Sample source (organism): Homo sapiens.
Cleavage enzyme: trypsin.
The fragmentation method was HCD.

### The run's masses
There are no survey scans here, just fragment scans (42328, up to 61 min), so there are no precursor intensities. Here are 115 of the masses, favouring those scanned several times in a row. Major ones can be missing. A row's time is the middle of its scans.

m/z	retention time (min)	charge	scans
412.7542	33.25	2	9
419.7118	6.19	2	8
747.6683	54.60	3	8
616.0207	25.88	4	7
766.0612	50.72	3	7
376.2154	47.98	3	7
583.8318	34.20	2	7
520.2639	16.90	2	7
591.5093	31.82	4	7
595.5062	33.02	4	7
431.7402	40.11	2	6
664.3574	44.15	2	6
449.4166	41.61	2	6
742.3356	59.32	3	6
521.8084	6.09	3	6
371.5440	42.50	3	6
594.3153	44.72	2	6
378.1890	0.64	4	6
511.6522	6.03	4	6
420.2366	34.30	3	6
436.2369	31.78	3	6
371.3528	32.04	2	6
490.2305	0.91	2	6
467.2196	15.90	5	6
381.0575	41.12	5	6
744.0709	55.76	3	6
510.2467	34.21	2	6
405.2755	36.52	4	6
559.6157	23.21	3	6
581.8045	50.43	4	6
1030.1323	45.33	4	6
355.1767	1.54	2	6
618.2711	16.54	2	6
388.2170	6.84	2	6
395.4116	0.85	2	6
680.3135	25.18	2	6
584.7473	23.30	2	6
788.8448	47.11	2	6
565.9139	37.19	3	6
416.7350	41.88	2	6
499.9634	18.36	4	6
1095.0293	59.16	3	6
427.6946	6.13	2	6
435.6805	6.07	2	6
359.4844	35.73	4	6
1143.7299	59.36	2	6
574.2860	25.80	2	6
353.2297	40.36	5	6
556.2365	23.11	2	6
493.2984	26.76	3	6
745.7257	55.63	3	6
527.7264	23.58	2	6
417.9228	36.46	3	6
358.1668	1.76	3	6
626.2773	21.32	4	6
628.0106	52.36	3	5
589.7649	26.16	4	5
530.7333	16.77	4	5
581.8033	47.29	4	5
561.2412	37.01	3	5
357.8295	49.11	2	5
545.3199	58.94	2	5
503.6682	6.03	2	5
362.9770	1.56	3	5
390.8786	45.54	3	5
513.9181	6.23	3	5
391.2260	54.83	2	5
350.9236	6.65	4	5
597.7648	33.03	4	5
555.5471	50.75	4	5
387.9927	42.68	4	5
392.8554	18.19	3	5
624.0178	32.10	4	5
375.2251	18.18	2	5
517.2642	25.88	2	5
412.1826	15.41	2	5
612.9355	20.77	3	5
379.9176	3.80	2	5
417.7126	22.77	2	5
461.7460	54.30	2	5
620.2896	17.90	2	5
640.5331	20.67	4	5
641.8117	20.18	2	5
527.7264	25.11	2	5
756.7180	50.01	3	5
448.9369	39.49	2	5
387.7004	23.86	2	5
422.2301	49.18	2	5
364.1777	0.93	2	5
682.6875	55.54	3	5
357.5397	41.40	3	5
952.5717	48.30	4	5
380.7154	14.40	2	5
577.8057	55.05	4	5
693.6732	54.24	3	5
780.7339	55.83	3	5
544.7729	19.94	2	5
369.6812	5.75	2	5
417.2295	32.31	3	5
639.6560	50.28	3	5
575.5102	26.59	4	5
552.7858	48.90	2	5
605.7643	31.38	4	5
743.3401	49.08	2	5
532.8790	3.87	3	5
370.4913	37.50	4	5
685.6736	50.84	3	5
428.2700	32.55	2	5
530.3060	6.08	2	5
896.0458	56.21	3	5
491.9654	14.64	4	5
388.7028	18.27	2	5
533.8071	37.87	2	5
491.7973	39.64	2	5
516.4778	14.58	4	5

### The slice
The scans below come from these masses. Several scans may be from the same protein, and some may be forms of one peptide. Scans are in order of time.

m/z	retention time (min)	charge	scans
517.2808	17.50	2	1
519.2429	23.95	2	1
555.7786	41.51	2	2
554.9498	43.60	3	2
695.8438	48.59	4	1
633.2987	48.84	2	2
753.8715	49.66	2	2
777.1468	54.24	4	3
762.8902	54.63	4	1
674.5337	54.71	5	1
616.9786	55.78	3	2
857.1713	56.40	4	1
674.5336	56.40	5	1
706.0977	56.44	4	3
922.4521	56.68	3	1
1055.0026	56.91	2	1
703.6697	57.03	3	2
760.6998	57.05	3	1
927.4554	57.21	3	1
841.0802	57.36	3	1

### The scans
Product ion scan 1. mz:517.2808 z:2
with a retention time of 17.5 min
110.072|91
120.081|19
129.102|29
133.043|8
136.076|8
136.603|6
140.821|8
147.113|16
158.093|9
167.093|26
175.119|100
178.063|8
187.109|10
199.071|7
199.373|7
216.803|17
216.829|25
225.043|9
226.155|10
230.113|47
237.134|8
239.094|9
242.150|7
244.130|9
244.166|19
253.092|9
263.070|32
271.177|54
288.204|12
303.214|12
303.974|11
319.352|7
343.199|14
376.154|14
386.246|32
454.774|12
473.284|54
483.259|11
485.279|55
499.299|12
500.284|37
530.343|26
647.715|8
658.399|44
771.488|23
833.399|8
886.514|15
Marked peaks:
- y1, 175.119
- y2, 303.214
- y4, 530.343
- y5, 658.399
- y6, 771.488
- y6++, 386.246
- y7, 886.514
- b2, 263.070
- b3, 376.154
- y1-NH3, 158.093
- b2-CH4SO, 199.071
- precursor-CH4SO++, 485.279
Putative peptide: M[Oxidation]DLQNLKR
Chance of being right: 99%
Protein: Adenylosuccinate lyase (ADSL, P30566)

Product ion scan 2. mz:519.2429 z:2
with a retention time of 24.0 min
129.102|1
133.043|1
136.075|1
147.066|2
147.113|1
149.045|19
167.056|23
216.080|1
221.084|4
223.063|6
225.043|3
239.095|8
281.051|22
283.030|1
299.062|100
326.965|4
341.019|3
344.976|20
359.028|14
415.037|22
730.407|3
Marked peaks:
- y1, 147.113
- y6, 730.407
- y1-H2O, 129.102
- a1, 133.043
Putative peptide: C[Carbamidomethyl]M[Oxidation]DLQNLK
Chance of being right: 70%
Other possibilities: none of these (30%)
Protein: Adenylosuccinate lyase (ADSL, P30566), if the peptide is right

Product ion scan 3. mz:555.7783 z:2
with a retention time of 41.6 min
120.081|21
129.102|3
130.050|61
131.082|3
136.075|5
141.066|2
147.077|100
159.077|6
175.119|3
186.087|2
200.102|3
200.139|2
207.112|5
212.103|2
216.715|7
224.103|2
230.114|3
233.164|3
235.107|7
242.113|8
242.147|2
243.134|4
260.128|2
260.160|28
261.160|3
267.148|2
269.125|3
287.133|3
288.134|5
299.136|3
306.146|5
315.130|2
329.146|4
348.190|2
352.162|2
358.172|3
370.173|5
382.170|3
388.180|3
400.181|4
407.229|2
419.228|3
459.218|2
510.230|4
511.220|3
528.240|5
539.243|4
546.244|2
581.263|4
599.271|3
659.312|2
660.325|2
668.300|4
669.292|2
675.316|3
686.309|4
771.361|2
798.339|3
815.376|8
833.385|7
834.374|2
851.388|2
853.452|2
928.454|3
Marked peaks:
- y1, 147.077
- y2, 260.160
- y3, 407.229
- b2, 159.077
- b3, 260.128
- b9, 851.388
- y1-NH3, 130.050
- y2-NH3, 243.134
- b2-H2O, 141.066
- b3-H2O, 242.113
- b4-H2O, 299.136
- b5-H2O, 400.181
- b6-H2O, 528.240
- b7-H2O, 599.271
- b8-H2O, 686.309
- b9-H2O, 833.385
- a2, 131.082
- internal QA, 200.102
- internal SF-CO, 207.112
- internal TQ-H2O, 212.103
- internal TQ, 230.114
- internal FL-CO, 233.164
- internal SF, 235.107
- internal FL, 261.160
- internal GTQ-H2O, 269.125
- internal GTQ, 287.133
- internal ASF-H2O, 288.134
- internal ASF, 306.146
- internal SFL, 348.190
- internal GTQA, 358.172
- internal TGTQ, 388.180
- internal ASFL, 419.228
- imm F, 120.081
Putative peptide: GTTGTQASFLQ
Chance of being right: 99%
Protein: Adenylosuccinate lyase (ADSL, P30566)

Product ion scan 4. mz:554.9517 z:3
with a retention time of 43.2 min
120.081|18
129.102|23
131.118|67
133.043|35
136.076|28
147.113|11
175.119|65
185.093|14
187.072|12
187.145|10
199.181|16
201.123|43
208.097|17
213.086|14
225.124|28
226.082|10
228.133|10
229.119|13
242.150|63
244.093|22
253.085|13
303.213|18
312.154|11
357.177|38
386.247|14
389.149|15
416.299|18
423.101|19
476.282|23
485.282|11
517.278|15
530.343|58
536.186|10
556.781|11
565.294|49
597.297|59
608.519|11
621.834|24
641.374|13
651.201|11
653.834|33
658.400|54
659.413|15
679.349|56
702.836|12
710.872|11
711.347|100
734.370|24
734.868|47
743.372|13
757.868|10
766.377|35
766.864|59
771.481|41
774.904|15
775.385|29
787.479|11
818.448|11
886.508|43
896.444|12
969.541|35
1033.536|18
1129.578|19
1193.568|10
Against scan 1, the neutral mass is about 629.29 Da heavier. Recurring here: scan 1's y1, y2, y4, y5, y6, y6++ and y7.
Marked peaks:
- y1, 175.119
- y2, 303.213
- y3, 416.299
- y4, 530.343
- y5, 658.400
- y6, 771.481
- y6++, 386.247
- y7, 886.508
- y8, 1033.536
- y8++, 517.278
- y9, 1193.568
- y9++, 597.297
- y10++, 653.834
- y11++, 711.347
- y12++, 775.385
- b2, 242.150
- b3, 357.177
- y5-NH3, 641.374
- y9-CH4SO, 1129.578
- y9-CH4SO++, 565.294
- y10-CH4SO++, 621.834
- y11-CH4SO++, 679.349
- y11-NH3++, 702.836
- y12-H2O++, 766.377
- y12-NH3++, 766.864
- b2-NH3, 225.124
- internal DL-CO, 201.123
- internal NL, 228.133
- internal DL, 229.119
- internal QD, 244.093
- internal DLC[Carbamidomethyl], 389.149
- internal C[Carbamidomethyl]M[Oxidation]D, 423.101
- internal DLC[Carbamidomethyl]M[Oxidation], 536.186
- imm C(cam), 133.043
Putative peptide: IQDLC[Carbamidomethyl]M[Oxidation]DLQNLKR
Chance of being right: 99%
Protein: Adenylosuccinate lyase (ADSL, P30566)

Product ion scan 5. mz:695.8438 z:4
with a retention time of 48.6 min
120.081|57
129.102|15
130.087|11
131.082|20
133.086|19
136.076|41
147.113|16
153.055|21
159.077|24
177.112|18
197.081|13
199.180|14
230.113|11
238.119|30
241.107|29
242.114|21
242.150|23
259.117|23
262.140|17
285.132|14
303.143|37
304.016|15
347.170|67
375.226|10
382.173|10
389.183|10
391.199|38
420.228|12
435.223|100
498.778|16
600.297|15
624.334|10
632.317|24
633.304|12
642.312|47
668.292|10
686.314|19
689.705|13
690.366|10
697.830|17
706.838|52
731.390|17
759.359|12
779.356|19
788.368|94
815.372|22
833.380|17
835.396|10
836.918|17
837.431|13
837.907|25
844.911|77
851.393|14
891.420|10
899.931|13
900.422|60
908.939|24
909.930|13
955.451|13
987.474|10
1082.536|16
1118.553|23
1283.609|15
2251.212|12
Marked peaks: nothing assigned
Putative peptide: unassigned

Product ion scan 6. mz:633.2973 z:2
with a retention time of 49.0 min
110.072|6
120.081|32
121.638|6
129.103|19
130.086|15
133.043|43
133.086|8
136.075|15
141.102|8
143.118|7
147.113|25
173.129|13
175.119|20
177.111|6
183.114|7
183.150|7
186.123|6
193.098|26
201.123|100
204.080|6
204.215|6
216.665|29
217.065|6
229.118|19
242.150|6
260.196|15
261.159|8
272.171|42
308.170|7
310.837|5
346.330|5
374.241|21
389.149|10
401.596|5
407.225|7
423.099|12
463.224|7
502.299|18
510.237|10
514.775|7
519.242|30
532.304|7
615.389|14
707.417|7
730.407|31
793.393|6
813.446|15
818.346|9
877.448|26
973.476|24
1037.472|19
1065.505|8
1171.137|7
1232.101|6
Marked peaks:
- y1, 147.113
- y2, 260.196
- y3, 374.241
- y4, 502.299
- y5, 615.389
- y6, 730.407
- y7, 877.448
- y8, 1037.472
- y8++, 519.242
- b2, 229.118
- b3, 389.149
- y1-H2O, 129.103
- y1-NH3, 130.086
- y7-CH4SO, 813.446
- y8-CH4SO, 973.476
- y8-H2O++, 510.237
- a2, 201.123
- internal LQ, 242.150
- internal C[Carbamidomethyl]M[Oxidation]D, 423.099
- imm C(cam), 133.043
Putative peptide: DLC[Carbamidomethyl]M[Oxidation]DLQNLK
Chance of being right: 99%
Protein: Adenylosuccinate lyase (ADSL, P30566)

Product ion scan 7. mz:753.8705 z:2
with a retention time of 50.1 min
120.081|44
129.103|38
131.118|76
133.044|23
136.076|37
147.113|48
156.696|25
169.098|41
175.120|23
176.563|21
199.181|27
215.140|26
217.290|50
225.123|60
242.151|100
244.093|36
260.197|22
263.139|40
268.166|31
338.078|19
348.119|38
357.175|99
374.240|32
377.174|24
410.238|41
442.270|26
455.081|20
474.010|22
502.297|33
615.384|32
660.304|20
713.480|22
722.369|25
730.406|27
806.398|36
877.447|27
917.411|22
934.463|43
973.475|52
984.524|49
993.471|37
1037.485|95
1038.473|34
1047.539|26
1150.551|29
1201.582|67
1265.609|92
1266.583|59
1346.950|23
Relative to scan 4, this peptide measures about 156.11 Da lighter. The peaks in common include scan 4's b2 and b3. Shifted by that mass: that scan's y3 to 260.197 (y2 here), y4 to 374.240 (y3 here), y5 to 502.297 (y4 here), y6 to 615.384 (y5 here), y7 to 730.406 (y6 here).
Marked peaks:
- y1, 147.113
- y2, 260.197
- y3, 374.240
- y4, 502.297
- y5, 615.384
- y6, 730.406
- y7, 877.447
- y8, 1037.485
- y9, 1150.551
- y10, 1265.609
- b2, 242.151
- b3, 357.175
- y1-H2O, 129.103
- y8-CH4SO, 973.475
- y10-CH4SO, 1201.582
- b2-NH3, 225.123
- imm C(cam), 133.044
Putative peptide: IQDLC[Carbamidomethyl]M[Oxidation]DLQNLK
Chance of being right: 99%
Protein: Adenylosuccinate lyase (ADSL, P30566)

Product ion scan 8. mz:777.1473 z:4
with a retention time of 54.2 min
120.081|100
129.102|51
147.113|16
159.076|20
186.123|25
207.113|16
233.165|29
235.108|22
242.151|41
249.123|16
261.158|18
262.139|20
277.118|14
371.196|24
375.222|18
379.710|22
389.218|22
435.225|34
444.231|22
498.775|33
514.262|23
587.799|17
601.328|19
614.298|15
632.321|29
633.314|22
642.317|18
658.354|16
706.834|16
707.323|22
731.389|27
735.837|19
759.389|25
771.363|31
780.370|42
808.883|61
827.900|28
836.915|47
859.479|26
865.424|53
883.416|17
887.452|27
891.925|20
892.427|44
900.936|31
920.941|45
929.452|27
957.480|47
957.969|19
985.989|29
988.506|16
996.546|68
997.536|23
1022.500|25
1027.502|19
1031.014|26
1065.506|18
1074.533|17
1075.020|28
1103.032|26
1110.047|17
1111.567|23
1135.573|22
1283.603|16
Marked peaks:
- y1, 147.113
- y2, 262.139
- y3, 375.222
- y5, 632.321
- y6, 731.389
- y7, 859.479
- y8, 996.546
- y8++, 498.775
- y9, 1111.567
- y9+++, 371.196
- y11, 1283.603
- y11++, 642.317
- y12++, 706.834
- y13++, 780.370
- y14++, 836.915
- y15++, 900.936
- y16++, 957.480
- y17++, 1031.014
- y18++, 1074.533
- y19++, 1110.047
- b6, 601.328
- b7, 658.354
- b8, 759.389
- b9, 887.452
- b9++, 444.231
- y1-H2O, 129.102
- y11-H2O++, 633.314
- y13-H2O++, 771.363
- y14-H2O++, 827.900
- y15-H2O++, 891.925
- y15-NH3++, 892.427
- y17-NH3++, 1022.500
- b9-H2O++, 435.225
- b11-H2O, 1027.502
- b11-H2O++, 514.262
- b12-H2O++, 587.799
- a2, 186.123
- internal GT, 159.076
- internal SF-CO, 207.113
- internal FL-CO, 233.165
- internal SF, 235.108
- internal LQ, 242.151
- internal FE-CO, 249.123
- internal FL, 261.158
- internal FE, 277.118
- internal FLQ, 389.218
- imm F, 120.081
Putative peptide: [Carbamidomethyl]-GVKGTTGTQASFLQLFEGDDHKVEQLDK
Chance of being right: 40%
Other possibilities: GVK[Carbamidomethyl]GTTGTQASFLQLFEGDDHKVEQLDK (30%); none of these (30%)
Too few site-determining ions to place the modification firmly.
Protein: Adenylosuccinate lyase (ADSL, P30566), if the peptide is right

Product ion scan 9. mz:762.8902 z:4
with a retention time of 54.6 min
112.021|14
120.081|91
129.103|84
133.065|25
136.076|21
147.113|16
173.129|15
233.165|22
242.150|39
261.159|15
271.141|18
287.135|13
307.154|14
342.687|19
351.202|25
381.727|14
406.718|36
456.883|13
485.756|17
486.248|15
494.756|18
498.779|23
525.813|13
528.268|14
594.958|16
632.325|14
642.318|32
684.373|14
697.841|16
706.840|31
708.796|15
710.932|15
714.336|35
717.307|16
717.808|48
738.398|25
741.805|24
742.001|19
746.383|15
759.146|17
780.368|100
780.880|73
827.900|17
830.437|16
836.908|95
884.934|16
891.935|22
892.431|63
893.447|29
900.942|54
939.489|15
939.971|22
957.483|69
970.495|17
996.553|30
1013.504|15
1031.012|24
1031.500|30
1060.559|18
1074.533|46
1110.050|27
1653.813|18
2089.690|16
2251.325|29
Marked peaks:
- y1, 147.113
- y5, 632.325
- y8, 996.553
- y8++, 498.779
- y11++, 642.318
- y12++, 706.840
- y13++, 780.368
- y14++, 836.908
- y15++, 900.942
- y16++, 957.483
- y17++, 1031.012
- y18++, 1074.533
- y19++, 1110.050
- b9, 830.437
- b11++, 494.756
- y4-NH3, 486.248
- y12-H2O++, 697.841
- y14-H2O++, 827.900
- y15-H2O++, 891.935
- y15-NH3++, 892.431
- b8-H2O, 684.373
- b8-H2O++, 342.687
- b9-H2O++, 406.718
- b11-H2O, 970.495
- b11-H2O++, 485.756
- a2, 129.103
- internal FL-CO, 233.165
- internal LQ, 242.150
- internal FL, 261.159
- internal GTQ, 287.135
- imm F, 120.081
Putative peptide: GVKGTTGTQASFLQLFEGDDHKVEQLDK
Chance of being right: 90%
Protein: Adenylosuccinate lyase (ADSL, P30566)

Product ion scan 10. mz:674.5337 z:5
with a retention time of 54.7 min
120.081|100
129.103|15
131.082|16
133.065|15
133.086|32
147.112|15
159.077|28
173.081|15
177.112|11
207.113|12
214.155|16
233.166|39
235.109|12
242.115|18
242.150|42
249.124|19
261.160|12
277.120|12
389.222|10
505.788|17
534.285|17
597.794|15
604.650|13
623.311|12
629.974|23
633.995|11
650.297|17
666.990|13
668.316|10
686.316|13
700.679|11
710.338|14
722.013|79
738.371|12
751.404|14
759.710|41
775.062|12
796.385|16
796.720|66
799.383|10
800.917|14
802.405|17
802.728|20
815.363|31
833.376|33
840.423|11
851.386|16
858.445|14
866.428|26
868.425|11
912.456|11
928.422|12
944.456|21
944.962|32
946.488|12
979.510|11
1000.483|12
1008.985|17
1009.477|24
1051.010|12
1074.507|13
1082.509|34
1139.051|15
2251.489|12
Marked peaks:
- y1, 147.112
- y5, 623.311
- y6, 751.404
- y7, 866.428
- y8, 979.510
- y13++, 800.917
- y13+++, 534.285
- y14++, 858.445
- y16++, 944.456
- y16+++, 629.974
- y17++, 1008.985
- y18++, 1082.509
- y18+++, 722.013
- y19++, 1139.051
- y19+++, 759.710
- y20+++, 802.405
- b2, 159.077
- b9, 851.386
- y1-H2O, 129.103
- y16-CH4SO++, 912.456
- y17-NH3++, 1000.483
- b3-H2O, 242.115
- b8-H2O, 686.316
- b9-H2O, 833.376
- b11-H2O, 1074.507
- a2, 131.082
- internal SF-CO, 207.113
- internal LQ-CO, 214.155
- internal FL-CO, 233.166
- internal SF, 235.109
- internal LQ, 242.150
- internal FE-CO, 249.124
- internal FL, 261.160
- internal FE, 277.120
- imm F, 120.081
- y16++ 13C, 944.962
Putative peptide: GTTGTQASFLQLFEGDDHKVEQLDKM[Oxidation]VTEK
Chance of being right: 90%
Protein: Adenylosuccinate lyase (ADSL, P30566)

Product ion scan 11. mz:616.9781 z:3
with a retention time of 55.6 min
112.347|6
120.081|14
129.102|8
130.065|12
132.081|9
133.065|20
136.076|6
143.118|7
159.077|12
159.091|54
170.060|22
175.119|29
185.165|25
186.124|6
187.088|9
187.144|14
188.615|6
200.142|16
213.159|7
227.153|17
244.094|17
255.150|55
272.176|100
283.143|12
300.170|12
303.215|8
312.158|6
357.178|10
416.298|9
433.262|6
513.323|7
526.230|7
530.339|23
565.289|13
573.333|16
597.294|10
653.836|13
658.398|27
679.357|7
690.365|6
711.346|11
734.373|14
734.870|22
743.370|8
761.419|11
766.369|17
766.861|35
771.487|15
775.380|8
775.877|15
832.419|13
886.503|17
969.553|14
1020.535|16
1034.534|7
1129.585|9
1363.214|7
Compared with scan 4, this peptide measures about 186.08 Da heavier. Recurring here: scan 4's y4, y5, y6, y7, y9++, y10++, y11++ and y12++.
Marked peaks:
- y1, 175.119
- y2, 303.215
- y3, 416.298
- y4, 530.339
- y5, 658.398
- y6, 771.487
- y7, 886.503
- y9++, 597.294
- y10++, 653.836
- y11++, 711.346
- y12++, 775.380
- b2, 300.170
- y3-NH3++, 200.142
- y4-NH3, 513.323
- y8-CH4SO, 969.553
- y9-CH4SO, 1129.585
- y9-CH4SO++, 565.289
- y12-H2O++, 766.369
- y12-NH3++, 766.861
- b4-NH3, 526.230
- a2, 272.176
- internal QD, 244.094
- internal IQD, 357.178
- imm W, 159.091
Putative peptide: WIQDLC[Carbamidomethyl]M[Oxidation]DLQNLKR
Chance of being right: 99%
Protein: Adenylosuccinate lyase (ADSL, P30566)

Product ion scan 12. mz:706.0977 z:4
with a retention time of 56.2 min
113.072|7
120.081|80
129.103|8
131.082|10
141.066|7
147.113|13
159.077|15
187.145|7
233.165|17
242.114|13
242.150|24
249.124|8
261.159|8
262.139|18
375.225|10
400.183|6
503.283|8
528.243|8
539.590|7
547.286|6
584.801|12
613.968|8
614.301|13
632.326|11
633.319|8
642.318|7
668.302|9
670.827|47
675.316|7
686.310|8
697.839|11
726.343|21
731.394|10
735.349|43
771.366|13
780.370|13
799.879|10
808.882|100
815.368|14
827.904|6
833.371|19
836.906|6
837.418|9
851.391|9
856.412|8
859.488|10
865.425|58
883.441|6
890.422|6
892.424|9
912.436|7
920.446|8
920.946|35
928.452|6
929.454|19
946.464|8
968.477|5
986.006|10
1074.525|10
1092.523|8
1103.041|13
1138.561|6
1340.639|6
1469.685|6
Relative to scan 10, the neutral mass is about 547.27 Da lighter. The peaks in common include scan 10's b2, b9 and y1. Moved by the same mass, divided by the ion's charge: that scan's y14++ to 584.801 (y9++ here), y16++ to 670.827 (y11++ here), y17++ to 735.349 (y12++ here), y18++ to 808.882 (y13++ here), y18+++ to 539.590 (y13+++ here).
Marked peaks:
- y1, 147.113
- y2, 262.139
- y3, 375.225
- y4, 503.283
- y5, 632.326
- y6, 731.394
- y7, 859.488
- y9++, 584.801
- y10++, 642.318
- y11, 1340.639
- y11++, 670.827
- y12, 1469.685
- y12++, 735.349
- y13++, 808.882
- y13+++, 539.590
- y14++, 865.425
- y15++, 929.454
- y16++, 986.006
- y18++, 1103.041
- y19++, 1138.561
- b2, 159.077
- b9, 851.391
- b11, 1092.523
- b24+++, 892.424
- y1-H2O, 129.103
- y12-H2O++, 726.343
- y13-H2O++, 799.879
- y14-H2O++, 856.412
- y15-H2O++, 920.446
- y15-NH3++, 920.946
- b2-H2O, 141.066
- b3-H2O, 242.114
- b5-H2O, 400.183
- b6-H2O, 528.243
- b8-H2O, 686.310
- b9-H2O, 833.371
- b10-H2O, 946.464
- b11-H2O, 1074.525
- a2, 131.082
- internal FL-CO, 233.165
- internal LQ, 242.150
- internal FL, 261.159
- imm F, 120.081
Putative peptide: GTTGTQASFLQLFEGDDH[Carbamidomethyl]KVEQLDK
Chance of being right: 50%
Other possibilities: GTTGTQASFLQLFEGDD[Carbamidomethyl]HKVEQLDK (20%); none of these (30%)
Too few site-determining ions to place the modification firmly.
Protein: Adenylosuccinate lyase (ADSL, P30566), if the peptide is right

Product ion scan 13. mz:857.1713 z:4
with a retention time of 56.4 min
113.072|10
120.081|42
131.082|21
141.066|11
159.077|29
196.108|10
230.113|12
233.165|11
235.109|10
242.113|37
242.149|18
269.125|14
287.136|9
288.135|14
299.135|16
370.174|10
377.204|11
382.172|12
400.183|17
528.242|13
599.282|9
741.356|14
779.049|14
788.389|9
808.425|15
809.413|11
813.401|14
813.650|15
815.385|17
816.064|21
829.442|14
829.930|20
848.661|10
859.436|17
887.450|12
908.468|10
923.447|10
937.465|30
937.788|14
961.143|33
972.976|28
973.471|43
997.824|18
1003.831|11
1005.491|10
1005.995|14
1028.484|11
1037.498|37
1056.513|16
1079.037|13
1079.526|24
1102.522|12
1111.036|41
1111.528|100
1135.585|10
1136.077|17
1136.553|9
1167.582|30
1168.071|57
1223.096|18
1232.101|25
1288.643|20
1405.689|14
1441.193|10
Marked peaks:
- y3, 377.204
- y6, 808.425
- y7, 923.447
- y13++, 829.442
- y16++, 972.976
- y17++, 1037.498
- y18++, 1111.036
- y19++, 1167.582
- b2, 159.077
- y17-H2O++, 1028.484
- y18-CH4SO++, 1079.037
- y18-NH3++, 1102.522
- y20-NH3++, 1223.096
- b2-H2O, 141.066
- b3-H2O, 242.113
- b4-H2O, 299.135
- b5-H2O, 400.183
- b6-H2O, 528.242
- b7-H2O, 599.282
- a2, 131.082
- internal GTQ-H2O, 269.125
- internal GTQ, 287.136
- imm F, 120.081
- y16++ 13C, 973.471
- y18++ 13C, 1111.528
Putative peptide: GTTGTQASFLQLFEGDDHKVEQLDK[Carbamidomethyl]M[Oxidation]VTEK
Chance of being right: 35%
Other possibilities: none of these (65%)
Protein: Adenylosuccinate lyase (ADSL, P30566), if the peptide is right

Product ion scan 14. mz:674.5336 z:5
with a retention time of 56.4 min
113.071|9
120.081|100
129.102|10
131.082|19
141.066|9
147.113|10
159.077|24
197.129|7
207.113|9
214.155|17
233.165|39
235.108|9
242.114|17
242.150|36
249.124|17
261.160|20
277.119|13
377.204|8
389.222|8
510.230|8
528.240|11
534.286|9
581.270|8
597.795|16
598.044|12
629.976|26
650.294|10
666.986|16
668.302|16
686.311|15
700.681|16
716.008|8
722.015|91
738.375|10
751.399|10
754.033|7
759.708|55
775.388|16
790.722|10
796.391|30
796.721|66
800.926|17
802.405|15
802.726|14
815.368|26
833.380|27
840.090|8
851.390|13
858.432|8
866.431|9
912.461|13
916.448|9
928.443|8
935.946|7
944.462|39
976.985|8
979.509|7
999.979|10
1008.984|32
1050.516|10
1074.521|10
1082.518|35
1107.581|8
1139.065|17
Same precursor as scan 10, but 2 min later. Shared peaks include that scan's y16++, y16+++, y17++, y18++, y18+++, y19++, y19+++ and y20+++.
Marked peaks:
- y1, 147.113
- y3, 377.204
- y6, 751.399
- y7, 866.431
- y8, 979.509
- y9, 1107.581
- y13++, 800.926
- y13+++, 534.286
- y14++, 858.432
- y16++, 944.462
- y16+++, 629.976
- y17++, 1008.984
- y18++, 1082.518
- y18+++, 722.015
- y19++, 1139.065
- y19+++, 759.708
- y20+++, 802.405
- y21+++, 840.090
- b2, 159.077
- b9, 851.390
- y1-H2O, 129.102
- y16-CH4SO++, 912.461
- y16-NH3++, 935.946
- y17-CH4SO++, 976.985
- y17-H2O++, 999.979
- y18-CH4SO++, 1050.516
- b2-H2O, 141.066
- b3-H2O, 242.114
- b6-H2O, 528.240
- b8-H2O, 686.311
- b9-H2O, 833.380
- b11-H2O, 1074.521
- a2, 131.082
- internal SF-CO, 207.113
- internal LQ-CO, 214.155
- internal FL-CO, 233.165
- internal SF, 235.108
- internal LQ, 242.150
- internal FE-CO, 249.124
- internal FL, 261.160
- internal FE, 277.119
- internal FLQ, 389.222
- imm F, 120.081
Putative peptide: GTTGTQASFLQLFEGDDHKVEQLDKM[Oxidation]VTEK
Chance of being right: 99%
Protein: Adenylosuccinate lyase (ADSL, P30566)

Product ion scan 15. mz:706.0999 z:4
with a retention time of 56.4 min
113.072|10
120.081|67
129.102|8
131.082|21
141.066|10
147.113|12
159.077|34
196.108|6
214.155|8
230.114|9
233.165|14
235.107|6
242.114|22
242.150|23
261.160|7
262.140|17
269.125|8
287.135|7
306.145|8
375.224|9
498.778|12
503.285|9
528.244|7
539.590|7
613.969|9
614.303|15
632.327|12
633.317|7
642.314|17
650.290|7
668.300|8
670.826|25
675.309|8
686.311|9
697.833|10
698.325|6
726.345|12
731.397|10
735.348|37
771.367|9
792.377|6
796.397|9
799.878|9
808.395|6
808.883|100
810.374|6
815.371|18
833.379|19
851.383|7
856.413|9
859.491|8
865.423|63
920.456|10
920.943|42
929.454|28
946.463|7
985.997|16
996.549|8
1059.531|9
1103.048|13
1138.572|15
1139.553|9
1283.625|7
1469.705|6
Marked peaks:
- y1, 147.113
- y2, 262.140
- y3, 375.224
- y4, 503.285
- y5, 632.327
- y6, 731.397
- y7, 859.491
- y8, 996.549
- y8++, 498.778
- y10, 1283.625
- y10++, 642.314
- y11++, 670.826
- y12++, 735.348
- y13++, 808.883
- y13+++, 539.590
- y14++, 865.423
- y15++, 929.454
- y16++, 985.997
- y17++, 1059.531
- y18++, 1103.048
- y19++, 1138.572
- b2, 159.077
- b9, 851.383
- y1-H2O, 129.102
- y10-H2O++, 633.317
- y12-H2O++, 726.345
- y13-H2O++, 799.878
- y14-H2O++, 856.413
- y15-H2O++, 920.456
- y15-NH3++, 920.943
- b2-H2O, 141.066
- b3-H2O, 242.114
- b6-H2O, 528.244
- b8-H2O, 686.311
- b9-H2O, 833.379
- b10-H2O, 946.463
- a2, 131.082
- internal LQ-CO, 214.155
- internal TQ, 230.114
- internal FL-CO, 233.165
- internal SF, 235.107
- internal LQ, 242.150
- internal FL, 261.160
- internal GTQ-H2O, 269.125
- internal GTQ, 287.135
- internal ASF, 306.145
- imm F, 120.081
Putative peptide: GTTGTQASFLQLFEGDD[Carbamidomethyl]HKVEQLDK
Chance of being right: 35%
Other possibilities: GTTGTQASFLQLFEGD[Carbamidomethyl]DHKVEQLDK (35%); GTTGTQASFLQLFE[Carbamidomethyl]GDDHKVEQLDK (5%); none of these (25%)
Too few site-determining ions to place the modification firmly.
Protein: Adenylosuccinate lyase (ADSL, P30566), if the peptide is right

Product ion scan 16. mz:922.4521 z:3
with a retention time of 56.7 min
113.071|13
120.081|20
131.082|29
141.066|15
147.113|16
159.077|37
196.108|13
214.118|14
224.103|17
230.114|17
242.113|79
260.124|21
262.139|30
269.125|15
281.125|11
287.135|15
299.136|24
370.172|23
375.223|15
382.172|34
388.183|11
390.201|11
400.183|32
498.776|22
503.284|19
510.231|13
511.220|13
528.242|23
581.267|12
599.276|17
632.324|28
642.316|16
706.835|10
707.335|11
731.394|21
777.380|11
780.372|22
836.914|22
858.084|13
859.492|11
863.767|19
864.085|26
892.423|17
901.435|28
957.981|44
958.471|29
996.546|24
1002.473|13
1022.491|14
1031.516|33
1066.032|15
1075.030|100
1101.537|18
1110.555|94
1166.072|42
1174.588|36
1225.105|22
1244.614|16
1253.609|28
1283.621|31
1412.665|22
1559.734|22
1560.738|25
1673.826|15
Against scan 9, the neutral mass is about 283.20 Da lighter. Recurring here: scan 9's y1, y5, y8, y8++, y11++, y12++, y13++ and y14++.
Marked peaks:
- y1, 147.113
- y2, 262.139
- y3, 375.223
- y4, 503.284
- y5, 632.324
- y6, 731.394
- y7, 859.492
- y8, 996.546
- y8++, 498.776
- y11, 1283.621
- y11++, 642.316
- y12, 1412.665
- y12++, 706.835
- y13, 1559.734
- y13++, 780.372
- y14++, 836.914
- y15++, 901.435
- y16++, 957.981
- y17++, 1031.516
- y18++, 1075.030
- y19++, 1110.555
- y20++, 1174.588
- y21++, 1225.105
- y22++, 1253.609
- b2, 159.077
- b3, 260.124
- y15-H2O++, 892.423
- y18-H2O++, 1066.032
- y19-H2O++, 1101.537
- y20-NH3++, 1166.072
- y22-H2O++, 1244.614
- b2-H2O, 141.066
- b3-H2O, 242.113
- b4-H2O, 299.136
- b5-H2O, 400.183
- b6-H2O, 528.242
- b7-H2O, 599.276
- a2, 131.082
- internal TQ, 230.114
- internal GTQ-H2O, 269.125
- internal GTQ, 287.135
- internal TGTQ, 388.183
- internal FLQ[Deamidated], 390.201
- imm F, 120.081
- y12++ 13C, 707.335
- y13 13C, 1560.738
Putative peptide: GTTGTQASFLQ[Deamidated]LFEGDDHKVEQLDK
Chance of being right: 98%
Protein: Adenylosuccinate lyase (ADSL, P30566)

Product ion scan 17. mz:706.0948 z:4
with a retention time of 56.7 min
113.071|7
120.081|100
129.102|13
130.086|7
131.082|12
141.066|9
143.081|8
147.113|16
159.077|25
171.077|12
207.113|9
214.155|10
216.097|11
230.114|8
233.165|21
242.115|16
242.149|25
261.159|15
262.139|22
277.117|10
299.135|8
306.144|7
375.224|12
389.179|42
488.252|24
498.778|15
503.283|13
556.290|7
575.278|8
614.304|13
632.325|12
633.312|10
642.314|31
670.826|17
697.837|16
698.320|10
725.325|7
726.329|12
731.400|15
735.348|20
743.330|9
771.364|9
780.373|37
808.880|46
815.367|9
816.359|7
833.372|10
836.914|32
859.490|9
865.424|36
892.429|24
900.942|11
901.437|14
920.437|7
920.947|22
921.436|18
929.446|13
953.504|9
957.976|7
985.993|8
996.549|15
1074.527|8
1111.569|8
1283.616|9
Marked peaks:
- y1, 147.113
- y2, 262.139
- y3, 375.224
- y4, 503.283
- y5, 632.325
- y6, 731.400
- y7, 859.490
- y8, 996.549
- y8++, 498.778
- y9, 1111.569
- y9++, 556.290
- y10, 1283.616
- y10++, 642.314
- y11++, 670.826
- y12++, 735.348
- y13++, 808.880
- y14++, 865.424
- y15++, 929.446
- y16++, 985.993
- b2, 159.077
- b24+++, 892.429
- y1-H2O, 129.102
- y1-NH3, 130.086
- y10-H2O++, 633.312
- y15-NH3++, 920.947
- b2-H2O, 141.066
- b3-H2O, 242.115
- b4-H2O, 299.135
- b9-H2O, 833.372
- b11-H2O, 1074.527
- a2, 131.082
- internal LQ-CO, 214.155
- internal TQ, 230.114
- internal FL-CO, 233.165
- internal LQ, 242.149
- internal FL, 261.159
- internal FE, 277.117
- internal ASF, 306.144
- imm F, 120.081
Putative peptide: GTTGTQASFLQLFEGD[Carbamidomethyl]DHKVEQLDK
Chance of being right: 30%
Other possibilities: GTTGTQASFLQLFE[Carbamidomethyl]GDDHKVEQLDK (10%); none of these (60%)
Too few site-determining ions to place the modification firmly.
Protein: Adenylosuccinate lyase (ADSL, P30566), if the peptide is right

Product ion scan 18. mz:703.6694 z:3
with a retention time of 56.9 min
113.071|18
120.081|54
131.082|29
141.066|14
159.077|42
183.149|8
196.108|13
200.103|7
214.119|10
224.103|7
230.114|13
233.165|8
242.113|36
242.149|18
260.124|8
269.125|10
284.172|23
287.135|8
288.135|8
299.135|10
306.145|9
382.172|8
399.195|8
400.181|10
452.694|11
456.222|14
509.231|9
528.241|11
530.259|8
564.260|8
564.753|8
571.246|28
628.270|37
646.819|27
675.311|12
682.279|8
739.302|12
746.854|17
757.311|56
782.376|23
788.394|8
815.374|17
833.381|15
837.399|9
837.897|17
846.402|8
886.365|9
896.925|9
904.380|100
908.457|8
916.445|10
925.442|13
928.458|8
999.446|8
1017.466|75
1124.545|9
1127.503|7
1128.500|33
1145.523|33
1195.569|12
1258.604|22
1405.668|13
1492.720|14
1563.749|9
Against scan 3, the neutral mass is about 998.44 Da heavier. Shared peaks include that scan's b2 and b3. Moved by the same mass: scan 3's y1 to 1145.523 (y9 here), y2 to 1258.604 (y10 here), y3 to 1405.668 (y11 here).
Marked peaks:
- y2, 284.172
- y3, 399.195
- y3++, 200.103
- y4, 571.246
- y5, 628.270
- y6, 757.311
- y7, 904.380
- y7++, 452.694
- y8, 1017.466
- y8++, 509.231
- y9, 1145.523
- y10, 1258.604
- y11, 1405.668
- y12, 1492.720
- y12++, 746.854
- y13, 1563.749
- y13++, 782.376
- y14++, 846.402
- y15++, 896.925
- y16++, 925.442
- b2, 159.077
- b3, 260.124
- y3-NH3, 382.172
- y6-H2O, 739.302
- y7-H2O, 886.365
- y8-H2O, 999.446
- y9-H2O, 1127.503
- y9-NH3, 1128.500
- y9-H2O++, 564.260
- y9-NH3++, 564.753
- y14-H2O++, 837.399
- y14-NH3++, 837.897
- y16-H2O++, 916.445
- b2-H2O, 141.066
- b3-H2O, 242.113
- b4-H2O, 299.135
- b5-H2O, 400.181
- b6-H2O, 528.241
- b9-H2O, 833.381
- a2, 131.082
- internal TQ, 230.114
- internal LQ, 242.149
- internal GTQ-H2O, 269.125
- internal GTQ, 287.135
- internal ASF-H2O, 288.135
- internal ASF, 306.145
- imm F, 120.081
Putative peptide: GTTGTQASFLQLFEGD[Carbamidomethyl]DHK
Chance of being right: 55%
Other possibilities: GTTGTQASFLQLFEGDD[Carbamidomethyl]HK (25%); GTTGTQASFLQLFE[Carbamidomethyl]GDDHK (5%)
Too few site-determining ions to place the modification firmly.
Protein: Adenylosuccinate lyase (ADSL, P30566)

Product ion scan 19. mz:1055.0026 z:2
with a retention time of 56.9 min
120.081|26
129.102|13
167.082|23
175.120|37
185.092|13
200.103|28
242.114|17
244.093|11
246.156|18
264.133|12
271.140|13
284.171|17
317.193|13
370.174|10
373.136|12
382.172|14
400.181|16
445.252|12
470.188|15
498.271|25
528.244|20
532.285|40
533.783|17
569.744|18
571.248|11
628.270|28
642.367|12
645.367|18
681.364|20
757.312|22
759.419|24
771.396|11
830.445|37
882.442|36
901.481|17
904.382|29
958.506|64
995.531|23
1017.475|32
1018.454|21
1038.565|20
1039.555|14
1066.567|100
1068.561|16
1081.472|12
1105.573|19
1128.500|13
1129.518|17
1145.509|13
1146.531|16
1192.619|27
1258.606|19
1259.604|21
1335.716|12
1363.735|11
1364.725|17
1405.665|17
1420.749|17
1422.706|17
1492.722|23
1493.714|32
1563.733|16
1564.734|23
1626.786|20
Marked peaks:
- y2, 284.171
- y4, 571.248
- y5, 628.270
- y6, 757.312
- y7, 904.382
- y8, 1017.475
- y9, 1145.509
- y10, 1258.606
- y11, 1405.665
- y12, 1492.722
- y13, 1563.733
- y1-H2O, 129.102
- y3-NH3, 382.172
- y9-NH3, 1128.500
- b3-H2O, 242.114
- b5-H2O, 400.181
- b6-H2O, 528.244
- imm F, 120.081
- y10 13C, 1259.604
- y12 13C, 1493.714
- y13 13C, 1564.734
Putative peptide: GTTGTQASFLQLFEGD[Carbamidomethyl]DHK
Chance of being right: 40%
Other possibilities: GTTGTQASFLQLFEGDD[Carbamidomethyl]HK (30%); none of these (30%)
Too few site-determining ions to place the modification firmly.
Protein: Adenylosuccinate lyase (ADSL, P30566), if the peptide is right

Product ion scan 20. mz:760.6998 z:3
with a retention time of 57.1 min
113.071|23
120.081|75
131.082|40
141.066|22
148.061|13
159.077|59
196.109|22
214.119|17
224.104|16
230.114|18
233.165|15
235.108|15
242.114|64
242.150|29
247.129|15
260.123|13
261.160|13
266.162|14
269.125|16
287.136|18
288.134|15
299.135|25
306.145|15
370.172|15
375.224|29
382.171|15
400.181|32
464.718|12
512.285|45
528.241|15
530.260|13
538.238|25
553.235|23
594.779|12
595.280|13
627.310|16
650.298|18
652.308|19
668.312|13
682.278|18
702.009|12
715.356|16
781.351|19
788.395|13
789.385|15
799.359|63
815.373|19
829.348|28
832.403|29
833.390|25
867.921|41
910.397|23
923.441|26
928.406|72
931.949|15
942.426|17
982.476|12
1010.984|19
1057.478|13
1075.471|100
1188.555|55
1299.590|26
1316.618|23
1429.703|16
Relative to scan 3, the neutral mass is about 1169.54 Da heavier. The peaks in common include that scan's b2 and b3. Moved by the same mass: that scan's y1 to 1316.618 (y11 here), y2 to 1429.703 (y12 here).
Marked peaks:
- y1, 148.061
- y2, 247.129
- y3, 375.224
- y4, 512.285
- y5, 627.310
- y7, 799.359
- y7++, 400.181
- y8, 928.406
- y9, 1075.471
- y9++, 538.238
- y10, 1188.555
- y10++, 594.779
- y11, 1316.618
- y12, 1429.703
- y12++, 715.356
- y14++, 832.403
- y15++, 867.921
- y16++, 931.949
- y17++, 982.476
- y18++, 1010.984
- b2, 159.077
- b3, 260.123
- y7-H2O, 781.351
- y8-H2O, 910.397
- y11-NH3, 1299.590
- y11-NH3++, 650.298
- y16-NH3++, 923.441
- b2-H2O, 141.066
- b3-H2O, 242.114
- b4-H2O, 299.135
- b6-H2O, 528.241
- b9-H2O, 833.390
- a2, 131.082
- internal TQ, 230.114
- internal FL-CO, 233.165
- internal SF, 235.108
- internal LQ, 242.150
- internal FL, 261.160
- internal HK, 266.162
- internal GTQ-H2O, 269.125
- internal GTQ, 287.136
- internal ASF-H2O, 288.134
- internal ASF, 306.145
- imm F, 120.081
- y10++ 13C, 595.280
Putative peptide: GTTGTQASFLQLFEGDDHKVE
Chance of being right: 99%
Protein: Adenylosuccinate lyase (ADSL, P30566)

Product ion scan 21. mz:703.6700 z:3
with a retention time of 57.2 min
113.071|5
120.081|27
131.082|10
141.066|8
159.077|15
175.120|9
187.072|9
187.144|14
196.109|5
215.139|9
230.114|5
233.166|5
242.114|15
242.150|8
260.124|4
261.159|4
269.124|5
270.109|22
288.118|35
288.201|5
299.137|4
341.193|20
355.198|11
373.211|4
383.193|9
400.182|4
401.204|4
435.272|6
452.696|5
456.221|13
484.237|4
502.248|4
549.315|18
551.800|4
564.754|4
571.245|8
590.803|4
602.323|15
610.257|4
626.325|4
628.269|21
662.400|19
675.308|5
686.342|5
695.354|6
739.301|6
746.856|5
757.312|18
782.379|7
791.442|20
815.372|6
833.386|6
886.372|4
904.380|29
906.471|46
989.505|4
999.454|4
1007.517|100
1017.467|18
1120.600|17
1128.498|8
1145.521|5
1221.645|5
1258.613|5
Relative to scan 20, the neutral mass is about 171.09 Da lighter. Recurring here: scan 20's b2 and b3. Moved by the same mass: that scan's y4 to 341.193 (y2 here), y5 to 456.221 (y3 here), y7 to 628.269 (y5 here), y8 to 757.312 (y6 here), y9 to 904.380 (y7 here).
Marked peaks:
- y2, 341.193
- y3, 456.221
- y4, 571.245
- y5, 628.269
- y6, 757.312
- y7, 904.380
- y7++, 452.696
- y8, 1017.467
- y9, 1145.521
- y10, 1258.613
- y12++, 746.856
- y13++, 782.379
- b2, 159.077
- b3, 260.124
- y5-H2O, 610.257
- y6-H2O, 739.301
- y7-H2O, 886.372
- y8-H2O, 999.454
- y9-NH3, 1128.498
- y9-NH3++, 564.754
- b2-H2O, 141.066
- b3-H2O, 242.114
- b4-H2O, 299.137
- b5-H2O, 400.182
- b9-H2O, 833.386
- a2, 131.082
- imm F, 120.081
Putative peptide: GTTGTQASFLQLFEGDDH[Carbamidomethyl]K
Chance of being right: 70%
Other possibilities: none of these (30%)
Protein: Adenylosuccinate lyase (ADSL, P30566), if the peptide is right

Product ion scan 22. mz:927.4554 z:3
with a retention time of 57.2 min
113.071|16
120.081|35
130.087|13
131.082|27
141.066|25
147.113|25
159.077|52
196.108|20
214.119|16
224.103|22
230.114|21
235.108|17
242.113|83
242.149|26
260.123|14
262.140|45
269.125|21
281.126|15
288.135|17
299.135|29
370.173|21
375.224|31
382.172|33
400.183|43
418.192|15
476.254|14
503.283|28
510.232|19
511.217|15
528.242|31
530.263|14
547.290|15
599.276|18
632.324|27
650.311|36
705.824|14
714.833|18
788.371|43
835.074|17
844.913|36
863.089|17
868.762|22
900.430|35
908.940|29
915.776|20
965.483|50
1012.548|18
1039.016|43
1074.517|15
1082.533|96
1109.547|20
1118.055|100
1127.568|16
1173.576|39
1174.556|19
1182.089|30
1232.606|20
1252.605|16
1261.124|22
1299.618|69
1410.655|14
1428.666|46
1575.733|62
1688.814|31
Against scan 14, this peptide measures about 588.29 Da lighter. Shared peaks include that scan's b2 and y1. Moved by the same mass, divided by the ion's charge: that scan's y16++ to 650.311 (y11++ here), y17++ to 714.833 (y12++ here), y18++ to 788.371 (y13++ here), y19++ to 844.913 (y14++ here).
Marked peaks:
- y1, 147.113
- y2, 262.140
- y3, 375.224
- y4, 503.283
- y5, 632.324
- y8, 1012.548
- y9, 1127.568
- y11, 1299.618
- y11++, 650.311
- y12, 1428.666
- y12++, 714.833
- y13, 1575.733
- y13++, 788.371
- y14, 1688.814
- y14++, 844.913
- y15++, 908.940
- y16++, 965.483
- y17++, 1039.016
- y18++, 1082.533
- y19++, 1118.055
- y20++, 1182.089
- y21++, 1232.606
- y22++, 1261.124
- b2, 159.077
- b3, 260.123
- b5, 418.192
- y1-NH3, 130.087
- y9-H2O, 1109.547
- y12-H2O, 1410.655
- y12-H2O++, 705.824
- y15-NH3++, 900.430
- y20-NH3++, 1173.576
- y22-NH3++, 1252.605
- b2-H2O, 141.066
- b3-H2O, 242.113
- b4-H2O, 299.135
- b5-H2O, 400.183
- b6-H2O, 528.242
- b7-H2O, 599.276
- b11-H2O, 1074.517
- a2, 131.082
- internal TQ, 230.114
- internal SF, 235.108
- internal LQ, 242.149
- internal SFLQ, 476.254
- imm F, 120.081
Putative peptide: GTTGTQASFLQLFEGDDH[Oxidation]KVEQLDK
Chance of being right: 75%
Other possibilities: none of these (25%)
Protein: Adenylosuccinate lyase (ADSL, P30566), if the peptide is right

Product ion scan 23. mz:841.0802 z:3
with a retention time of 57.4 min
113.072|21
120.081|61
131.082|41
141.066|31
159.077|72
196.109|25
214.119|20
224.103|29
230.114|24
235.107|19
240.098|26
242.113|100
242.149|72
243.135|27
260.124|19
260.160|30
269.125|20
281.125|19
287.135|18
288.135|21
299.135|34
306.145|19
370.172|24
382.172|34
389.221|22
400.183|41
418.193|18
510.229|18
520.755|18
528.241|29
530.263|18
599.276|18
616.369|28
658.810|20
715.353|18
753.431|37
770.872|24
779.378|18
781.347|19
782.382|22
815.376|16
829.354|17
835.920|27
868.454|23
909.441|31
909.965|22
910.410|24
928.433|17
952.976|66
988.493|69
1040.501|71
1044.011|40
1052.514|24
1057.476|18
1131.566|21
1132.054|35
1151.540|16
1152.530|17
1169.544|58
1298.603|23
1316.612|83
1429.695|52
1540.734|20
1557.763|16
Against scan 20, the neutral mass is about 241.14 Da heavier. Shared peaks include that scan's b2 and b3. Moved by the same mass, divided by the ion's charge: that scan's y3 to 616.369 (y5 here), y4 to 753.431 (y6 here), y5 to 868.454 (y7 here), y7 to 1040.501 (y9 here), y7++ to 520.755 (y9++ here).
Marked peaks:
- y2, 260.160
- y5, 616.369
- y6, 753.431
- y7, 868.454
- y9, 1040.501
- y9++, 520.755
- y10, 1169.544
- y11, 1316.612
- y11++, 658.810
- y12, 1429.695
- y12++, 715.353
- y13, 1557.763
- y13++, 779.378
- y14++, 835.920
- y16++, 952.976
- y17++, 988.493
- y18++, 1052.514
- y20++, 1131.566
- b2, 159.077
- b3, 260.124
- b5, 418.193
- y2-H2O, 242.149
- y2-NH3, 243.135
- y10-H2O, 1151.540
- y10-NH3, 1152.530
- y11-H2O, 1298.603
- y13-NH3, 1540.734
- y13-NH3++, 770.872
- y18-NH3++, 1044.011
- b2-H2O, 141.066
- b3-H2O, 242.113
- b4-H2O, 299.135
- b5-H2O, 400.183
- b6-H2O, 528.241
- b7-H2O, 599.276
- a2, 131.082
- internal TQ, 230.114
- internal SF, 235.107
- internal GTQ-H2O, 269.125
- internal GTQ, 287.135
- internal ASF-H2O, 288.135
- internal ASF, 306.145
- internal FLQ, 389.221
- imm F, 120.081
Putative peptide: GTTGTQASFLQLFEGDDHKVEQL
Chance of being right: 99%
Protein: Adenylosuccinate lyase (ADSL, P30566)

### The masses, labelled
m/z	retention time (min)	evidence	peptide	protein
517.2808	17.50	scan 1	M[Oxidation]DLQNLKR	ADSL
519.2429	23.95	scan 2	C[Carbamidomethyl]M[Oxidation]DLQNLK (uncertain)	ADSL, if the peptide is right
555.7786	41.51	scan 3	GTTGTQASFLQ	ADSL
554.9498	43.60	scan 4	IQDLC[Carbamidomethyl]M[Oxidation]DLQNLKR	ADSL
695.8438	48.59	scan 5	unknown	-
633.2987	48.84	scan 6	DLC[Carbamidomethyl]M[Oxidation]DLQNLK	ADSL
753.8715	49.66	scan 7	IQDLC[Carbamidomethyl]M[Oxidation]DLQNLK	ADSL
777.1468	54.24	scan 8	[Carbamidomethyl]-GVKGTTGTQASFLQLFEGDDHKVEQLDK (only a guess)	ADSL, if the peptide is right
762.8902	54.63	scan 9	GVKGTTGTQASFLQLFEGDDHKVEQLDK	ADSL
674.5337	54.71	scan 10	GTTGTQASFLQLFEGDDHKVEQLDKM[Oxidation]VTEK	ADSL
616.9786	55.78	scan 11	WIQDLC[Carbamidomethyl]M[Oxidation]DLQNLKR	ADSL
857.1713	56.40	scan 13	GTTGTQASFLQLFEGDDHKVEQLDK[Carbamidomethyl]M[Oxidation]VTEK (only a guess)	ADSL, if the peptide is right
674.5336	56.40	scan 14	GTTGTQASFLQLFEGDDHKVEQLDKM[Oxidation]VTEK	ADSL
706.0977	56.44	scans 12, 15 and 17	GTTGTQASFLQLFEGDDH[Carbamidomethyl]KVEQLDK (uncertain)	ADSL, if the peptide is right
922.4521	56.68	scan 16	GTTGTQASFLQ[Deamidated]LFEGDDHKVEQLDK	ADSL
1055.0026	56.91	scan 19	GTTGTQASFLQLFEGD[Carbamidomethyl]DHK (only a guess)	ADSL, if the peptide is right
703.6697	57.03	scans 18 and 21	GTTGTQASFLQLFEGDDH[Carbamidomethyl]K (uncertain)	ADSL, if the peptide is right
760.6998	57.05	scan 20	GTTGTQASFLQLFEGDDHKVE	ADSL
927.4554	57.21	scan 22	GTTGTQASFLQLFEGDDH[Oxidation]KVEQLDK (uncertain)	ADSL, if the peptide is right
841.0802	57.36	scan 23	GTTGTQASFLQLFEGDDHKVEQL	ADSL

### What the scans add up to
- Scans 1, 3, 4, 6, 7, 9, 10, 11, 14, 16, 18, 20 and 23: 12 peptides of Adenylosuccinate lyase (ADSL, P30566). These scans cover residues 175-188 and 197-229 of its 484 residues. Scans 2, 8, 12, 13, 15, 17, 19, 21 and 22 may belong here too.